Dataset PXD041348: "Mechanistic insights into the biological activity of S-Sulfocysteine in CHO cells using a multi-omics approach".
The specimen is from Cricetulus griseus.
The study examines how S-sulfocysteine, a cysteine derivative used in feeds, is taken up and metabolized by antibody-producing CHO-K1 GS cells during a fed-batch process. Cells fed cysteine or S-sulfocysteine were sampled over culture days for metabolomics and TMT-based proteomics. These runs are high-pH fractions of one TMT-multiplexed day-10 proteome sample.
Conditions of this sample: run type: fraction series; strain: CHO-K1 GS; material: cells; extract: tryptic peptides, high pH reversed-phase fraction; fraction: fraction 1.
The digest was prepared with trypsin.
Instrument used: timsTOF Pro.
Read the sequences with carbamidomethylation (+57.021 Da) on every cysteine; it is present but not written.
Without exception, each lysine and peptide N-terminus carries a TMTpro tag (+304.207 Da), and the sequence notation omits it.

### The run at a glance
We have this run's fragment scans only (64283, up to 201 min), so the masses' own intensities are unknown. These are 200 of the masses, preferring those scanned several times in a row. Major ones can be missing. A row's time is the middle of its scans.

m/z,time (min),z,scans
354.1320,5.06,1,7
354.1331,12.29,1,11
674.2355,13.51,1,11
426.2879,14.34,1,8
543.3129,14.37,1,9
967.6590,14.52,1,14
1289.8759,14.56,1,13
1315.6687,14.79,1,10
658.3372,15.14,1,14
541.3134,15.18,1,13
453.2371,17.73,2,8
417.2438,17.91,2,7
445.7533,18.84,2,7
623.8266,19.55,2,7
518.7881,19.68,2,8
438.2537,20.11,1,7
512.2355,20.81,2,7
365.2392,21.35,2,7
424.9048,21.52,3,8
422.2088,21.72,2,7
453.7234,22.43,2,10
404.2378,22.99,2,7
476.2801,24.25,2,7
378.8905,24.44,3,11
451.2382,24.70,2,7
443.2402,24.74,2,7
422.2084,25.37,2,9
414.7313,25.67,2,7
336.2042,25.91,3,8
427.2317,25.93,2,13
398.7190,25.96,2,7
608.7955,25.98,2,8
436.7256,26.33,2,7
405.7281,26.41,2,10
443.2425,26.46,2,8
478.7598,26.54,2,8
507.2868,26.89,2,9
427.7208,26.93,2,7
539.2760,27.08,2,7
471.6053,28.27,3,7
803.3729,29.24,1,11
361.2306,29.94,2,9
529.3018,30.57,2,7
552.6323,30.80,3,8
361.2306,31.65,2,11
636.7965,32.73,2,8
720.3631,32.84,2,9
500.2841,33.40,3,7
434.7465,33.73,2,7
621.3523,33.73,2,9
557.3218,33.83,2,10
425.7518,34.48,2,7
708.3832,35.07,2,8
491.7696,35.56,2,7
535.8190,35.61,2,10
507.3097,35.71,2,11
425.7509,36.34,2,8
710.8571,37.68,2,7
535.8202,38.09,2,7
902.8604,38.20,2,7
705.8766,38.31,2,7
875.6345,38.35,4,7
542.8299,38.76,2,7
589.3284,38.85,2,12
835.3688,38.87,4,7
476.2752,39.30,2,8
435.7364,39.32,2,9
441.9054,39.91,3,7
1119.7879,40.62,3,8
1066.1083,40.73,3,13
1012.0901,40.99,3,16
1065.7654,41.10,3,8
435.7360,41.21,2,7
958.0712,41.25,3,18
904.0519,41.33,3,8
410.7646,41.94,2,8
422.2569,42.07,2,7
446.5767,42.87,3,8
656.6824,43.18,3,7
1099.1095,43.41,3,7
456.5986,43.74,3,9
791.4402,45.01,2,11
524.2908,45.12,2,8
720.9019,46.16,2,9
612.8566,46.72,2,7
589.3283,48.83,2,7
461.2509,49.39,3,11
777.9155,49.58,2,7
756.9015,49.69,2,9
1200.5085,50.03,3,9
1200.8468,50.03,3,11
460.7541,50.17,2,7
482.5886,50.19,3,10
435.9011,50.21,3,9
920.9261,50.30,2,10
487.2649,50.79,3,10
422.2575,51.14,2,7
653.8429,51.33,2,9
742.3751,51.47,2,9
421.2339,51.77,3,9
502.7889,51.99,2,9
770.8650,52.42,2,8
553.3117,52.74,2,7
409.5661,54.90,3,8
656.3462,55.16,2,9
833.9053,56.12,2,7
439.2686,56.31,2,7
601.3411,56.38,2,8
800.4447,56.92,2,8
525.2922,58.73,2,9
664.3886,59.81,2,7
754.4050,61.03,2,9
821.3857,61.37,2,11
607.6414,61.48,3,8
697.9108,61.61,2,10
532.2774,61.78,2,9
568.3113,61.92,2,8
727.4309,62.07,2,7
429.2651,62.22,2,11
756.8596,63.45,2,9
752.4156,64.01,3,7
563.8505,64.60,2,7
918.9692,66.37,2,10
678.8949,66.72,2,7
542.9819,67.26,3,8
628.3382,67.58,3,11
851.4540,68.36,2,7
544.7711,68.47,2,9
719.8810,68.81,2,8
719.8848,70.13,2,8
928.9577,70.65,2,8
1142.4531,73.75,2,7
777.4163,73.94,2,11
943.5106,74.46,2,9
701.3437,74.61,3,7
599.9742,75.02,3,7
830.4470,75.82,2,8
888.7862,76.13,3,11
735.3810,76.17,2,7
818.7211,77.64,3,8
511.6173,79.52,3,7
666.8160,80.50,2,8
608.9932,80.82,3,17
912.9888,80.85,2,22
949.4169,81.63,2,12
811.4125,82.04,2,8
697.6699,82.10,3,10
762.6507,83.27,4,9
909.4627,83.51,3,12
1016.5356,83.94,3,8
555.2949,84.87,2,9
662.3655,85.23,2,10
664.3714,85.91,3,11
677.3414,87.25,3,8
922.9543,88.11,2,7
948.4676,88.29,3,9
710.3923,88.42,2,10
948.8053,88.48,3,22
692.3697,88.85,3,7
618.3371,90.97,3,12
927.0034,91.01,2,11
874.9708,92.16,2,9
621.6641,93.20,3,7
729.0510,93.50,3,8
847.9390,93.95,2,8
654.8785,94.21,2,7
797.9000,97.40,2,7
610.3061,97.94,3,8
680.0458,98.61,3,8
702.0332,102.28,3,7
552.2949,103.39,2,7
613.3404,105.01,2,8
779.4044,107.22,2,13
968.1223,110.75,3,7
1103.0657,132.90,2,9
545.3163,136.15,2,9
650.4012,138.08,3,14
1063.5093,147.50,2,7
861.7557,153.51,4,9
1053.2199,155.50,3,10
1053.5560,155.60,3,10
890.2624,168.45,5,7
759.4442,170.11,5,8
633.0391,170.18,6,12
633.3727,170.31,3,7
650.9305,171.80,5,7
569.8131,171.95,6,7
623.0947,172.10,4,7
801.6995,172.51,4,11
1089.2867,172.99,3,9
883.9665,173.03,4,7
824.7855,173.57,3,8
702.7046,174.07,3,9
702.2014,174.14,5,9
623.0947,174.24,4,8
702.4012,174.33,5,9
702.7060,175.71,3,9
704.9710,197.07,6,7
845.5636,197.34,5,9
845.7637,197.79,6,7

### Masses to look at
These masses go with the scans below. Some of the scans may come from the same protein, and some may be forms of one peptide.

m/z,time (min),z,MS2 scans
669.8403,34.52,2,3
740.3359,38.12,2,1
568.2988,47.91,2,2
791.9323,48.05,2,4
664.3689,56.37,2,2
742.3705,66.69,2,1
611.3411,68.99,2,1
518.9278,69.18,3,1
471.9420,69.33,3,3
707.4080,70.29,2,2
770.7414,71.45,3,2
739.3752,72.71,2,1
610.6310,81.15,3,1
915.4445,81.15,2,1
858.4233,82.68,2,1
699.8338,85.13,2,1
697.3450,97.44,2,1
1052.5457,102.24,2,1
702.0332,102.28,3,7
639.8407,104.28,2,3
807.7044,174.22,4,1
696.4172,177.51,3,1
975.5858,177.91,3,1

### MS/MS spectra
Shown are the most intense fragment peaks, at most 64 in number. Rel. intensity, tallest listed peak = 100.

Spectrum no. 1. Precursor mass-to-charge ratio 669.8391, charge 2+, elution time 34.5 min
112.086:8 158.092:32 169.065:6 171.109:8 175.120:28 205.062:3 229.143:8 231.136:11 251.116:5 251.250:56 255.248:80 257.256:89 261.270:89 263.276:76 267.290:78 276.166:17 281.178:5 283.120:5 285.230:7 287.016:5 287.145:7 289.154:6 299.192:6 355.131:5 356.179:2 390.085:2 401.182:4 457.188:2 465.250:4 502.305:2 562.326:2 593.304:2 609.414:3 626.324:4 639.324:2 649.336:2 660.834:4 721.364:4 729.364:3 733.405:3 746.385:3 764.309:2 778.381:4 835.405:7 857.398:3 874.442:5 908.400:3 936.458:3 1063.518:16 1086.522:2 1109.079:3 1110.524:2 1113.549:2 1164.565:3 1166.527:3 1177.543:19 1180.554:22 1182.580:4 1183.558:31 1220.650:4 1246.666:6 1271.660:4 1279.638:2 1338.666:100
Annotated peaks:
immonium R-NH3 112.086
y1-NH3 158.092
y1 175.120
y2 276.166
b1 465.250
b2 593.304
precursor-H2O^2 660.834
b3 721.364
y7-NH3 729.364
y7 746.385
b4 778.381
b5 835.405
y8-NH3 857.398
y8 874.442
b7 1063.518
b8 1164.565
Match: CQQGGIDTR [fairly confident, 90%]

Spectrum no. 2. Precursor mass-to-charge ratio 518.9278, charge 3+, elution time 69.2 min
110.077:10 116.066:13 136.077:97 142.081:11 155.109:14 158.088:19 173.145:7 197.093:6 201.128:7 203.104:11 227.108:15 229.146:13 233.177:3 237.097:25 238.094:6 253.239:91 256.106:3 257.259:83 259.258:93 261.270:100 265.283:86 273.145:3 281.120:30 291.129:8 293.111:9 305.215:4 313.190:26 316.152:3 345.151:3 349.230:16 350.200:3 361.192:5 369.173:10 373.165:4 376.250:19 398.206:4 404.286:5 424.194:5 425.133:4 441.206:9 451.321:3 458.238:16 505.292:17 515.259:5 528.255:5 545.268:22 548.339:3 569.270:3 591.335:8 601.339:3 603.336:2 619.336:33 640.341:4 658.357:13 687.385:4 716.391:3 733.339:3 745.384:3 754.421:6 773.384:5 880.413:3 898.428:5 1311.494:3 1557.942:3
Annotated peaks:
immonium Y 136.077
whole tag 305.215
internal DIS 316.152
b1 376.250
y4-NH3 441.206
y4 458.238
b2 505.292
y5 545.268
a3 591.335
b3 619.336
y6-H2O 640.341
y6 658.357
y7 773.384
b5-NH3 880.413
Match: AENYDISPADR [confident, 99%]

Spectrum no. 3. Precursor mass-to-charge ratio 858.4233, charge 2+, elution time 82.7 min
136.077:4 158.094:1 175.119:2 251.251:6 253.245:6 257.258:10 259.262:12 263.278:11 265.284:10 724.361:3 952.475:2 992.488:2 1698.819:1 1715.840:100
Annotated peaks:
immonium Y 136.077
y1-NH3 158.094
y1 175.119
y6 724.361
y8 952.475
b7 992.488
precursor 1715.840
Match: GSEADIDEGLYSR [fairly confident, 90%]

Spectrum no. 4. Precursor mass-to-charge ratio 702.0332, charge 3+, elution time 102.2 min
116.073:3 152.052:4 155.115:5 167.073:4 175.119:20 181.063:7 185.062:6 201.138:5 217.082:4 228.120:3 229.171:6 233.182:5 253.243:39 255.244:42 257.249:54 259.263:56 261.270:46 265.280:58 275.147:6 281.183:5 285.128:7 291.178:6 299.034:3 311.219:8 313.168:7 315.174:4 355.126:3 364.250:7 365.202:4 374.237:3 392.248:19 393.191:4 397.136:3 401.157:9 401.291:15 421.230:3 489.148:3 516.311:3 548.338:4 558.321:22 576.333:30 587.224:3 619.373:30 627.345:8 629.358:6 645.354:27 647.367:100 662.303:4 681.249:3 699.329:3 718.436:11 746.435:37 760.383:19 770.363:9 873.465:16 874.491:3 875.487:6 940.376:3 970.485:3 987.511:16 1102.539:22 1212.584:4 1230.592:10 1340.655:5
Annotated peaks:
y1 175.119
a1 364.250
b1 392.248
y3 401.291
y4 516.311
a3 548.338
b3-H2O 558.321
b3 576.333
a4 619.373
y5-H2O 627.345
b4-H2O 629.358
y5 645.354
b4 647.367
a5 718.436
b5 746.435
y6 760.383
y7 873.465
b6 874.491
y8-NH3 970.485
y8 987.511
y9 1102.539
y10-H2O 1212.584
y10 1230.592
y11-H2O 1340.655
Match: SPSAVQQDNLDEDLIR [confident, 99%]

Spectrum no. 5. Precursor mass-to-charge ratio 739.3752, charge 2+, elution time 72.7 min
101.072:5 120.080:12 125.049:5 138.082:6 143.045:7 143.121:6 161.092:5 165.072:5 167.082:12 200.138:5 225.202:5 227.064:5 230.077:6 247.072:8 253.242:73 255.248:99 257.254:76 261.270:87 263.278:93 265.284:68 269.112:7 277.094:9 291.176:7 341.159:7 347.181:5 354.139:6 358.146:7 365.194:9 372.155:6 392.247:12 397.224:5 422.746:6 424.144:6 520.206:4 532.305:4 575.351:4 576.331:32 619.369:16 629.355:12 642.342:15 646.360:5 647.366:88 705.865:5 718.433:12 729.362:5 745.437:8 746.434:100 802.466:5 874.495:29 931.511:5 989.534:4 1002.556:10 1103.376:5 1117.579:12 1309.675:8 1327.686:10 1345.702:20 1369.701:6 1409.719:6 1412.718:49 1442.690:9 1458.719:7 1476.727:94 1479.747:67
Relative to scan 4, this peptide measures about 626.34 Da lighter. Recurring here: that scan's b1, b3, b4, b5 and b6.
Annotated peaks:
immonium Q 101.072
b1 392.247
b3 576.331
a4 619.369
b4-H2O 629.355
b4 647.366
b5 746.434
b6 874.495
b7 1002.556
b8 1117.579
b10-NH3 1327.686
Match: SPSAVQQDNLD [confident, 99%]

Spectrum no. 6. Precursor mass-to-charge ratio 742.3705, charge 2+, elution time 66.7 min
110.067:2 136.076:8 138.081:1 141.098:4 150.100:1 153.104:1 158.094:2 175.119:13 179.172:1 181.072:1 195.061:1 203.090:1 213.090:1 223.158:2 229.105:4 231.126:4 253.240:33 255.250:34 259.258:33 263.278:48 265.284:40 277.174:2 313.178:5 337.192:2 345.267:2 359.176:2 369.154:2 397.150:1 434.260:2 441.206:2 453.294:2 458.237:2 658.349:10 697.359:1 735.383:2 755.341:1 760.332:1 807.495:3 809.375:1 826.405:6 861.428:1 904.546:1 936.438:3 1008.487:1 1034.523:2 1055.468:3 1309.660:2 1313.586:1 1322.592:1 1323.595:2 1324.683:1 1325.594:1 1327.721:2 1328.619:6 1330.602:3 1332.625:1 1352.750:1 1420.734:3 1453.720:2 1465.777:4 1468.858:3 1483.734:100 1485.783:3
Compared with scan 2, this peptide measures about 71.04 Da lighter. The peaks in common include that scan's y4 and y6. Shifted by that mass: scan 2's b2 to 434.260 (b1 here).
Annotated peaks:
immonium Y 136.076
y1-NH3 158.094
y1 175.119
b1 434.260
y4-NH3 441.206
y4 458.237
y6 658.349
b4-NH3 809.375
b4 826.405
y8 936.438
b6-H2O 1008.487
precursor 1483.734
Match: ENYDISPADR [leaning, 70%] / another sequence or form [doubtful, 30%]

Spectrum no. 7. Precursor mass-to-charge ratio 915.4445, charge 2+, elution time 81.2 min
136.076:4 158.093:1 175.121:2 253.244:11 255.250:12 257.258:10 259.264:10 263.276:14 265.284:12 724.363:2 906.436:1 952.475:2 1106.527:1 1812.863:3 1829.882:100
Relative to scan 3, this peptide measures about 114.04 Da heavier. The peaks in common include that scan's y1, y6 and y8. Moved by the same mass: scan 3's b7 to 1106.527 (b8 here).
Annotated peaks:
immonium Y 136.076
y1-NH3 158.093
y1 175.121
y6 724.363
precursor-H2O^2 906.436
y8 952.475
b8 1106.527
precursor 1829.882
Match: NGSEADIDEGLYSR [tentative, 60%] / another sequence or form [tentative, 40%]

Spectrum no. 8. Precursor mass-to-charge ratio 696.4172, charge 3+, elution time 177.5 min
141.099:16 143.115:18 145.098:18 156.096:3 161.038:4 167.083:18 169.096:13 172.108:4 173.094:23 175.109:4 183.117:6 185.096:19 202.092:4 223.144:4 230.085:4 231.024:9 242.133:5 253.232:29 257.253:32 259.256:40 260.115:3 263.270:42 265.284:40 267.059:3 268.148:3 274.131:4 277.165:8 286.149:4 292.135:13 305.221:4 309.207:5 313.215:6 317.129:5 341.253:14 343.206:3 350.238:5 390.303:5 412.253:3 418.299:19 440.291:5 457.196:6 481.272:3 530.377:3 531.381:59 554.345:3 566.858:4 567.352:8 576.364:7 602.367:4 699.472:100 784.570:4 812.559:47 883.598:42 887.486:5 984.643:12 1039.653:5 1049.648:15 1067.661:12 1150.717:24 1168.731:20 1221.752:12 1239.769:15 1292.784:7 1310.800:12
Annotated peaks:
y2 292.135
a1 390.303
b1 418.299
b2 531.381
b4 699.472
b5 812.559
b6 883.598
b7 984.643
b9-H2O 1168.731
b10-H2O 1239.769
b11-H2O 1310.800
Match: IIPAIATTTAAVVGLVCL [fairly confident, 90%]

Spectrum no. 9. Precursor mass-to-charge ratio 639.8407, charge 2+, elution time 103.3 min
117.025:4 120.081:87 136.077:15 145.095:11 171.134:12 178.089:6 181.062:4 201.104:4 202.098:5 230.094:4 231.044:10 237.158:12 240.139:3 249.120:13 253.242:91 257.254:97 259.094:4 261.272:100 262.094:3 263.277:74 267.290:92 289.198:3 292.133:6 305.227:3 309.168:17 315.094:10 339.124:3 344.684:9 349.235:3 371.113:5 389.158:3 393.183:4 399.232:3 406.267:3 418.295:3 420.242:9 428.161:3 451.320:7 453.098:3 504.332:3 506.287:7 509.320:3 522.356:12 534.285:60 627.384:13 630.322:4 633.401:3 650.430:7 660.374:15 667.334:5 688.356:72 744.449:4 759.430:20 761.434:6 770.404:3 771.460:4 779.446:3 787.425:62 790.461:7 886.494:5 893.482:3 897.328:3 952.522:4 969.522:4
Annotated peaks:
y2 292.133
y3 393.183
b1 420.242
a2 506.287
b2 534.285
y6-H2O 630.322
b4 688.356
a5 759.430
b5-NH3 770.404
b5 787.425
b6 886.494
b7-H2O 969.522
Match: DNPGVVTCL [confident, 99%]

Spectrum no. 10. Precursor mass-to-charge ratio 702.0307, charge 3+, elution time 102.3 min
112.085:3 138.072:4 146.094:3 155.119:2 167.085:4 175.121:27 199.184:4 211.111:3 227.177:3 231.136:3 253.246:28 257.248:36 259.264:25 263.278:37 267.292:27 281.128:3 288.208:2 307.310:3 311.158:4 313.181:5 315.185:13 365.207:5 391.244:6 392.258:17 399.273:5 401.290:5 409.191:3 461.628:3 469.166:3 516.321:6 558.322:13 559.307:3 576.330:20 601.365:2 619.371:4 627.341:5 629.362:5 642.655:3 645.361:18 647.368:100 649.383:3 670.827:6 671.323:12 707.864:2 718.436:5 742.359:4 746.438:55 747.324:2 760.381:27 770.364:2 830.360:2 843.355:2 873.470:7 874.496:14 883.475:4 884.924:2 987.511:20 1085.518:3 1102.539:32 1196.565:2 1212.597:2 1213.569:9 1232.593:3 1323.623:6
The same precursor as scan 4 and at about the same time. The peaks in common include scan 4's y1, y3, y4, y5, y6, y7, y8 and y9.
Annotated peaks:
y1 175.121
internal LI 227.177
y2 288.208
y3 401.290
y4 516.321
b3-H2O 558.322
b3 576.330
a4 619.371
y5-H2O 627.341
b4-H2O 629.362
y5 645.361
b4 647.368
y11-H2O^2 670.827
y11-NH3^2 671.323
y6-H2O 742.359
b5 746.438
y6 760.381
y7 873.470
b6 874.496
y8 987.511
y9-NH3 1085.518
y9 1102.539
y10-H2O 1212.597
y10-NH3 1213.569
Match: SPSAVQQDNLDEDLIR [confident, 99%]

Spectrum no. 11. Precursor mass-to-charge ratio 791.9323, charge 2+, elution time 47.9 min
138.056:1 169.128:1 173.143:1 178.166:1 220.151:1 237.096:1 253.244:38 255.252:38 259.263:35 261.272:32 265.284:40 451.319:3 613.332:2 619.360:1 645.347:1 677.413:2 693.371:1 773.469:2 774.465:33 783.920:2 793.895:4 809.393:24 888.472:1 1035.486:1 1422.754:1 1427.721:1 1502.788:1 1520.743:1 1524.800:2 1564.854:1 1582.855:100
Annotated peaks:
y1 451.319
y3 677.413
y4 774.465
b5 809.393
precursor 1582.855
Match: SSSQDPPEK [tentative, 45%] / another sequence or form [tentative, 55%]

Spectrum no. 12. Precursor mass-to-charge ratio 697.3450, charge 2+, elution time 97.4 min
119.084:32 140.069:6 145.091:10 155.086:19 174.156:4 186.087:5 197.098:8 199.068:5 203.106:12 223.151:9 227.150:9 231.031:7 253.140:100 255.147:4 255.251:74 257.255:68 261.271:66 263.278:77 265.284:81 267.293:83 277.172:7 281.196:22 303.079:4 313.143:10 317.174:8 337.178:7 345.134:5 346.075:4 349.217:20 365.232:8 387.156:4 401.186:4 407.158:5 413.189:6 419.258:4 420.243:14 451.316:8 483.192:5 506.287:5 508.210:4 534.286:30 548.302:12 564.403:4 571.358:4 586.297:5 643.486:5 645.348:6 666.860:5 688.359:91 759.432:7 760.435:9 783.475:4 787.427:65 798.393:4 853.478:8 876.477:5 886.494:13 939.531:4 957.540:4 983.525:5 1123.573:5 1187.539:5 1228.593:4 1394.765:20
Compared with scan 9, the neutral mass is about 115.01 Da heavier. Recurring here: that scan's b1, b2, b4, b5 and b6.
Annotated peaks:
y3 407.158
b1 420.243
a2 506.287
y4 508.210
b2 534.286
b4 688.359
a5 759.432
b5 787.427
b6 886.494
Match: DNPGVVTCLD [fairly confident, 90%]

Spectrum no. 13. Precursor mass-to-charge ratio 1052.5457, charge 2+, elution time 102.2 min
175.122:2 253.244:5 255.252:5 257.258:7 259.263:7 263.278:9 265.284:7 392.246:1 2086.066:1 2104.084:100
Annotated peaks:
y1 175.122
b1 392.246
precursor 2104.084
Match: SPSAVQQDNLDEDLIR [tentative, 60%] / another sequence or form [tentative, 40%]

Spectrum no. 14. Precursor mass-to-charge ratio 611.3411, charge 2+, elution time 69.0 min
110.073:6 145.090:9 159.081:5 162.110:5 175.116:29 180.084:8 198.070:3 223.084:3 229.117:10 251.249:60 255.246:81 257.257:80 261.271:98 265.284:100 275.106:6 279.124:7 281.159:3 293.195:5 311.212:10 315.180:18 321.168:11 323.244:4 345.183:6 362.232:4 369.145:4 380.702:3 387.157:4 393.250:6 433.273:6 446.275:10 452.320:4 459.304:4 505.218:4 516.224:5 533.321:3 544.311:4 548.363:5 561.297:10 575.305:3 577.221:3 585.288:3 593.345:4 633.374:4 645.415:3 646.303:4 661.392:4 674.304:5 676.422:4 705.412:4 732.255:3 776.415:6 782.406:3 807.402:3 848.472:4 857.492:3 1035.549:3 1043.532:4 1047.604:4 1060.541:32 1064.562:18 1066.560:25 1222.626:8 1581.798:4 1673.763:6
Annotated peaks:
y1 175.116
b1 433.273
y4 446.275
y5 561.297
b3 661.392
b4 776.415
Match: QLDDSALR [tentative, 40%] / another sequence or form [tentative, 60%]

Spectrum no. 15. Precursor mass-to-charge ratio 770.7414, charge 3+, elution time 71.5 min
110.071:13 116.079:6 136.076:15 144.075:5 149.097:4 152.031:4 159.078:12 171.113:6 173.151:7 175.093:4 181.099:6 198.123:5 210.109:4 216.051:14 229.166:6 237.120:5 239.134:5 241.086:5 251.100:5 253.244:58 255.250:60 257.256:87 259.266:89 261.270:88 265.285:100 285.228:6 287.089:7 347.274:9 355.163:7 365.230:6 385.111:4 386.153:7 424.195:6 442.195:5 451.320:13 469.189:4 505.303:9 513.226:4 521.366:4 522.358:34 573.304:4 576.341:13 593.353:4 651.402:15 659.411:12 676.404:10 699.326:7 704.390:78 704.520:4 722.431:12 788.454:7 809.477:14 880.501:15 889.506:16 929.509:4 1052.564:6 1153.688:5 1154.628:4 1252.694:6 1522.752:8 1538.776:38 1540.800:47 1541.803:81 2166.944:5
Annotated peaks:
y1 451.320
b2 505.303
y2 522.358
b3 576.341
y3 651.402
b4 704.390
y4 722.431
y5 809.477
y6 880.501
b6 929.509
y10 1252.694
Match: AEAQPQESEGVASAEAK [confident, 99%]

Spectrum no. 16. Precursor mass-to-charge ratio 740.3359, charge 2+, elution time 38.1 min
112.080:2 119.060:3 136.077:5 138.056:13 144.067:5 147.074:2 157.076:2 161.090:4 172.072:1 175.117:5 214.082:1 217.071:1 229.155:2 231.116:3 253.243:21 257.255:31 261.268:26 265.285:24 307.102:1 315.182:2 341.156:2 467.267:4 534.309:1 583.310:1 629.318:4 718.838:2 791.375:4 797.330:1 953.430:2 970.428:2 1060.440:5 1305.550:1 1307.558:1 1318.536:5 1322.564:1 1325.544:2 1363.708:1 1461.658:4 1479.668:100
Annotated peaks:
immonium Y 136.077
y1 175.117
b2 583.310
b6-H2O 970.428
y9 1060.440
b9 1305.550
precursor 1479.668
Match: DYTGCSTSER [fairly confident, 90%]

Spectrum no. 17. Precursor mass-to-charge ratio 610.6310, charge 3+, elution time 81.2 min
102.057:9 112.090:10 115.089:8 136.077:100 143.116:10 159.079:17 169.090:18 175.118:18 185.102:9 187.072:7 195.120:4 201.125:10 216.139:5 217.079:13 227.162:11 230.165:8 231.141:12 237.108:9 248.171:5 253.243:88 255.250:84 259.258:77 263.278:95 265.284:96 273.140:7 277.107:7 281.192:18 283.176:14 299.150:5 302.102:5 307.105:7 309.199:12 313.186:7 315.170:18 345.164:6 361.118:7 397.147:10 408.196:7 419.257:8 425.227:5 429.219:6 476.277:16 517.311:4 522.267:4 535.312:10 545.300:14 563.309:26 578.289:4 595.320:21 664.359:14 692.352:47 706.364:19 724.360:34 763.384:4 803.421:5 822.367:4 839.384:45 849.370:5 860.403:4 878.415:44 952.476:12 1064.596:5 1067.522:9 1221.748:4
Relative to scan 3, this peptide measures about 114.04 Da heavier. Shared peaks include scan 3's y1, y6 and y8.
Annotated peaks:
immonium Y 136.077
y1 175.118
b1 419.257
b2 476.277
a3 535.312
b3-H2O 545.300
b3 563.309
y5-NH3 578.289
y5 595.320
a4 664.359
b4 692.352
y6 724.360
b5 763.384
y7-NH3 822.367
y7 839.384
b6-H2O 860.403
b6 878.415
y8 952.476
Match: NGSEADIDEGLYSR [confident, 99%]

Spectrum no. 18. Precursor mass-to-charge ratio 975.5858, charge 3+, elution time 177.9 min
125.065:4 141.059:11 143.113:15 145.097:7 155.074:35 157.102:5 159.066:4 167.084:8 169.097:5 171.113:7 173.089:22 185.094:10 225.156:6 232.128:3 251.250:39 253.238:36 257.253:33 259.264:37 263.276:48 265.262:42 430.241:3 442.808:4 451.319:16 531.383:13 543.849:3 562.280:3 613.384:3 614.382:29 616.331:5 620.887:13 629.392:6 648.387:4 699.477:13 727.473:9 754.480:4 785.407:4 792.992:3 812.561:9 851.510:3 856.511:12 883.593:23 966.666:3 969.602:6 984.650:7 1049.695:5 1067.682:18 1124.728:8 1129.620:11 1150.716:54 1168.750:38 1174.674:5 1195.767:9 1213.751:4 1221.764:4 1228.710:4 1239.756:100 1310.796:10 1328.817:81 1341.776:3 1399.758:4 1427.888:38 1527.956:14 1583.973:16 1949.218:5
Against scan 8, the neutral mass is about 837.51 Da heavier. Shared peaks include scan 8's b2, b4, b5, b6 and b7. Shifted by that mass: scan 8's y2 to 1129.620 (y6 here).
Annotated peaks:
internal PA 169.097
internal AV 171.113
y1 451.319
b2 531.383
y2 614.382
b4 699.477
y3 727.473
b5 812.561
y4 856.511
b6 883.593
y5 969.602
b7 984.650
b8-H2O 1067.682
y6 1129.620
y7 1228.710
b10-H2O 1239.756
b11-H2O 1310.796
b11 1328.817
y8 1341.776
b12 1427.888
b14 1583.973
Match: IIPAIATTTAAVVGLVCLELYK [confident, 99%]

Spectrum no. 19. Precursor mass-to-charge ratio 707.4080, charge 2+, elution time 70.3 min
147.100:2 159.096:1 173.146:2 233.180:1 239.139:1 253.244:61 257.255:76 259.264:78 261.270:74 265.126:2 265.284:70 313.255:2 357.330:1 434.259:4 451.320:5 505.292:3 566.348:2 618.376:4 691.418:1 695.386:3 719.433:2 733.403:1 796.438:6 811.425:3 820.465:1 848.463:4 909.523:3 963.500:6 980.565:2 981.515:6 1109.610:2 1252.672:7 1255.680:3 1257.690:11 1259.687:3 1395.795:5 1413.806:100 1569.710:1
Annotated peaks:
b1 434.259
y1 451.320
b2 505.292
y2 566.348
b3 618.376
y3 695.386
b4 719.433
y4 796.438
b5 848.463
y5 909.523
b6 963.500
y6 980.565
precursor 1413.806
Match: EALTEDK [fairly confident, 90%]

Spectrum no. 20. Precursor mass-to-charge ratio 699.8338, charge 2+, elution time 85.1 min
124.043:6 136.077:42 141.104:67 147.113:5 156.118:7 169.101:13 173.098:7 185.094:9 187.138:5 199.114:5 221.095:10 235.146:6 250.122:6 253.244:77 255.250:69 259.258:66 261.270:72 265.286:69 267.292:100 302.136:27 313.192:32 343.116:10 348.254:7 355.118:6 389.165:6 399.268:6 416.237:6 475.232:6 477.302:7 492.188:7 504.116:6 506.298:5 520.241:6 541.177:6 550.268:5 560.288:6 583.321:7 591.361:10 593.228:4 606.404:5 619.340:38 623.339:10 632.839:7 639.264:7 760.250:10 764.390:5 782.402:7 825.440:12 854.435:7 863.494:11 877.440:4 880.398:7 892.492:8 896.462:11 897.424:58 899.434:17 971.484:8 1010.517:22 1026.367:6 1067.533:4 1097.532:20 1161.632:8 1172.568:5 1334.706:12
Against scan 2, the neutral mass is about 156.11 Da lighter. Shared peaks include scan 2's b3. Shifted by that mass: that scan's y4 to 302.136 (y3 here), y5 to 389.165 (y4 here).
Annotated peaks:
immonium Y 136.077
y3 302.136
a1 348.254
y4 389.165
a2 477.302
b3 619.340
b4-H2O 764.390
b4 782.402
b5-NH3 880.398
b5 897.424
b6 1010.517
b7 1097.532
Match: AENYDISPAD [fairly confident, 95%]

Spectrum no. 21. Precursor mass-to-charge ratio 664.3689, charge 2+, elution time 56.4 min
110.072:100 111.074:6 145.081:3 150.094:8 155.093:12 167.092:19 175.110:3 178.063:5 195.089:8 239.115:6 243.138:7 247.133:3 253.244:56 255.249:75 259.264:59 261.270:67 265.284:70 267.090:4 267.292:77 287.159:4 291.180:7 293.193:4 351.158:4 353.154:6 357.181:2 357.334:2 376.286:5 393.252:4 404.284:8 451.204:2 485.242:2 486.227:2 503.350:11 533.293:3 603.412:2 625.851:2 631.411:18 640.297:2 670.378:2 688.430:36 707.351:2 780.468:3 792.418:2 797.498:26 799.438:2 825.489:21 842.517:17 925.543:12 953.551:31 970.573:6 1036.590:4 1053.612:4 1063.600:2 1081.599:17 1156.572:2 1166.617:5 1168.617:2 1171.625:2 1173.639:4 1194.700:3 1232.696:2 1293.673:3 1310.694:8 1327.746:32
Annotated peaks:
immonium H 110.072
immonium H iso1 111.074
y2 247.133
y3-H2O 357.181
a1 376.286
b1 404.284
internal QGHQ 451.204
y4-H2O 485.242
y4-NH3 486.227
b2 503.350
a3 603.412
b3 631.411
y5 640.297
b4 688.430
a5 797.498
b5 825.489
b6 953.551
a7 1053.612
b7-H2O 1063.600
b7 1081.599
b8 1194.700
Match: VVQGHQQLD [confident, 99%]

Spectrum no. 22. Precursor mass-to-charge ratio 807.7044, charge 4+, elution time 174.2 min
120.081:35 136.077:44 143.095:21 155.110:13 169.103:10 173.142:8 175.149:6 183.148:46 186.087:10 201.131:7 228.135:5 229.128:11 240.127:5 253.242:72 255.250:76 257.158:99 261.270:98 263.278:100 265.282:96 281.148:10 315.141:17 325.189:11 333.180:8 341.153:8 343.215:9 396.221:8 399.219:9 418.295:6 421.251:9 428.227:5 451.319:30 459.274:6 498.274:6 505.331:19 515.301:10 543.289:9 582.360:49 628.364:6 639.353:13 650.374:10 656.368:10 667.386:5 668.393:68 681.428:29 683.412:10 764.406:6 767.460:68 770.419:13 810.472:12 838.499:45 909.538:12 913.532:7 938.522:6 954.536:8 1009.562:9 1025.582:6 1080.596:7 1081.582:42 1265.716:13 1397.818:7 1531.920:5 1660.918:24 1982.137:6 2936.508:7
Annotated peaks:
immonium F 120.081
immonium Y 136.077
internal IGG 228.135
internal PIN 325.189
internal APIN 396.221
b1 418.295
y1 451.319
b2 505.331
internal PINAF 543.289
y2 582.360
b3-H2O 650.374
b3 668.393
y3 681.428
b4 767.460
y4 810.472
b5 838.499
b6 909.538
y5 938.522
y6 1009.562
y7 1080.596
b8 1081.582
b10 1265.716
b14 1660.918
Match: LSYVAAGDLAPINAFIGGLAAQEVMK [confident, 99%]

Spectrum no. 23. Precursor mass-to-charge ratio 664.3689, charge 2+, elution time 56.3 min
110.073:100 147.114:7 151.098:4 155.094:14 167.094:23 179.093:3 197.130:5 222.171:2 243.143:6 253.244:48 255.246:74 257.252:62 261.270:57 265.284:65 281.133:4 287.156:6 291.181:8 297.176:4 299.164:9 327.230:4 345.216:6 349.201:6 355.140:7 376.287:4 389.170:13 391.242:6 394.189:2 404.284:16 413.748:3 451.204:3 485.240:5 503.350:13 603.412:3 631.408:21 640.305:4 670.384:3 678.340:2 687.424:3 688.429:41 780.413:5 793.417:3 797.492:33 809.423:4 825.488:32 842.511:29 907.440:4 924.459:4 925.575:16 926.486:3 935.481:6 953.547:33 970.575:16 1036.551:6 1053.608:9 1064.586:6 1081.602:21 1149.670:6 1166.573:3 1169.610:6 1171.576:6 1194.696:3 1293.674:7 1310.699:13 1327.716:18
Same precursor as scan 21 and at about the same time. The peaks in common include scan 21's b2, b3, b4, b5, b6, b7, b8 and y5.
Annotated peaks:
immonium H 110.073
a1 376.287
b1 404.284
internal QGHQ 451.204
y4-H2O 485.240
b2 503.350
a3 603.412
b3 631.408
y5 640.305
b4 688.429
a5 797.492
b5 825.488
y8 924.459
b6 953.547
a7 1053.608
b7-NH3 1064.586
b7 1081.602
b8 1194.696
Match: VVQGHQQLD [confident, 99%]

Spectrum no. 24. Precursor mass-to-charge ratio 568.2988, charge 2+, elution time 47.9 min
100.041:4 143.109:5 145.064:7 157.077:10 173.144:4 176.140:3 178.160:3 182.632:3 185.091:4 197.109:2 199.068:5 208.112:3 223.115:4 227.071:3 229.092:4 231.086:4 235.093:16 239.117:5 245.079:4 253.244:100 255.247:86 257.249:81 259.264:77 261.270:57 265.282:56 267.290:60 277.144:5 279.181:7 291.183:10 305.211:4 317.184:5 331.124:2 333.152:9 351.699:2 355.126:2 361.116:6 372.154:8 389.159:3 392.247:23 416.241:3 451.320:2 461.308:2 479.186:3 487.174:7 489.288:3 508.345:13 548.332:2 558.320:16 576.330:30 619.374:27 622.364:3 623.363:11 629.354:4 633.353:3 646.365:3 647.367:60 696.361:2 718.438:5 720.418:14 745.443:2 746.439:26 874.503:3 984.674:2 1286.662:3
Compared with scan 5, this peptide measures about 342.15 Da lighter. The peaks in common include that scan's b1, b3, b4, b5 and b6.
Annotated peaks:
y2-NH3 245.079
y3-H2O 372.154
b1 392.247
a2 461.308
a3 548.332
b3-H2O 558.320
b3 576.330
a4 619.374
b4-H2O 629.354
b4 647.367
a5 718.438
b5 746.439
b6 874.503
Match: SPSAVQQD [fairly confident, 95%]

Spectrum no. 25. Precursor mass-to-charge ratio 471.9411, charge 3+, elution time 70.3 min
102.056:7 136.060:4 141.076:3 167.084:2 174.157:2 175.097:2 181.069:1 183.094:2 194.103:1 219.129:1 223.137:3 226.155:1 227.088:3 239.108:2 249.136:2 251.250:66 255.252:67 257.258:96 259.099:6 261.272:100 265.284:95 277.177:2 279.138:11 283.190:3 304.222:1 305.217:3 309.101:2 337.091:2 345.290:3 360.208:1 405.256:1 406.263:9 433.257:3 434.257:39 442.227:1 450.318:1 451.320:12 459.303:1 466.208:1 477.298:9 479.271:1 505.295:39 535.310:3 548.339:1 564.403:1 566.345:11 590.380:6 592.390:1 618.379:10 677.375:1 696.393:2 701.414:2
The same neutral mass as scan 19, in a different charge state and at about the same time. Recurring here: that scan's b1, b2, b3, y1 and y2.
Annotated peaks:
immonium E 102.056
whole tag 305.217
a1 406.263
b1 434.257
y1 451.320
a2 477.298
b2 505.295
y2-H2O 548.339
y2 566.345
a3 590.380
b3 618.379
y3-H2O 677.375
b4-H2O 701.414
Match: EALTEDK [confident, 98%]

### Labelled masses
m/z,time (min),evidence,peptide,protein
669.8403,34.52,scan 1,CQQGGIDTR,Cul7
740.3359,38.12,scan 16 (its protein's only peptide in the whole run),DYTGCSTSER,Mpzl1 (rests on one peptide)
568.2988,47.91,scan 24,SPSAVQQD,Uba1
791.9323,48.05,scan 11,SSSQDPPEK (only a guess),"Uba1, if the peptide is right"
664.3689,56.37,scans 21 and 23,VVQGHQQLD,Uba1
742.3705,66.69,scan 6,ENYDISPADR (uncertain),"Uba1, if the peptide is right"
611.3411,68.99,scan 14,QLDDSALR (only a guess),"Cul7, if the peptide is right"
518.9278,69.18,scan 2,AENYDISPADR,Uba1
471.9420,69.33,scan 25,EALTEDK,Uba1
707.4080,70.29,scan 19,EALTEDK,Uba1
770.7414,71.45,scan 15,AEAQPQESEGVASAEAK,Cul7
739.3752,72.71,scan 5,SPSAVQQDNLD,Uba1
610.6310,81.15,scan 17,NGSEADIDEGLYSR,Uba1
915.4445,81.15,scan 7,NGSEADIDEGLYSR (uncertain),"Uba1, if the peptide is right"
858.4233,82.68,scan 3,GSEADIDEGLYSR,Uba1
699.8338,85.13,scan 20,AENYDISPAD,Uba1
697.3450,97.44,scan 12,DNPGVVTCLD,Uba1
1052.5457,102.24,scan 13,SPSAVQQDNLDEDLIR (uncertain),"Uba1, if the peptide is right"
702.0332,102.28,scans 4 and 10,SPSAVQQDNLDEDLIR,Uba1
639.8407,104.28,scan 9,DNPGVVTCL,Uba1
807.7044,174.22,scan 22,LSYVAAGDLAPINAFIGGLAAQEVMK,Uba1
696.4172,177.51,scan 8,IIPAIATTTAAVVGLVCL,Uba1
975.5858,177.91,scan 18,IIPAIATTTAAVVGLVCLELYK,Uba1

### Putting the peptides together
- Scans 1 and 15: 2 peptides of Cullin-7 isoform X1 (Cul7, A0A9J7J2Q4). These scans cover residues 617-633 and 985-993 of its 1751 residues. Scan 14 may belong here too.
- Scans 2, 3, 4, 5, 8, 9, 10, 12, 17, 18, 19, 20, 21, 22, 23, 24 and 25: 14 peptides of Ubiquitin-like modifier-activating enzyme 1 (Uba1, G3IBG3). These scans cover residues 44-57, 227-236, 369-384, 386-411, 437-443, 870-880 and 890-920 of its 1058 residues. Scans 6, 7, 11 and 13 may belong here too.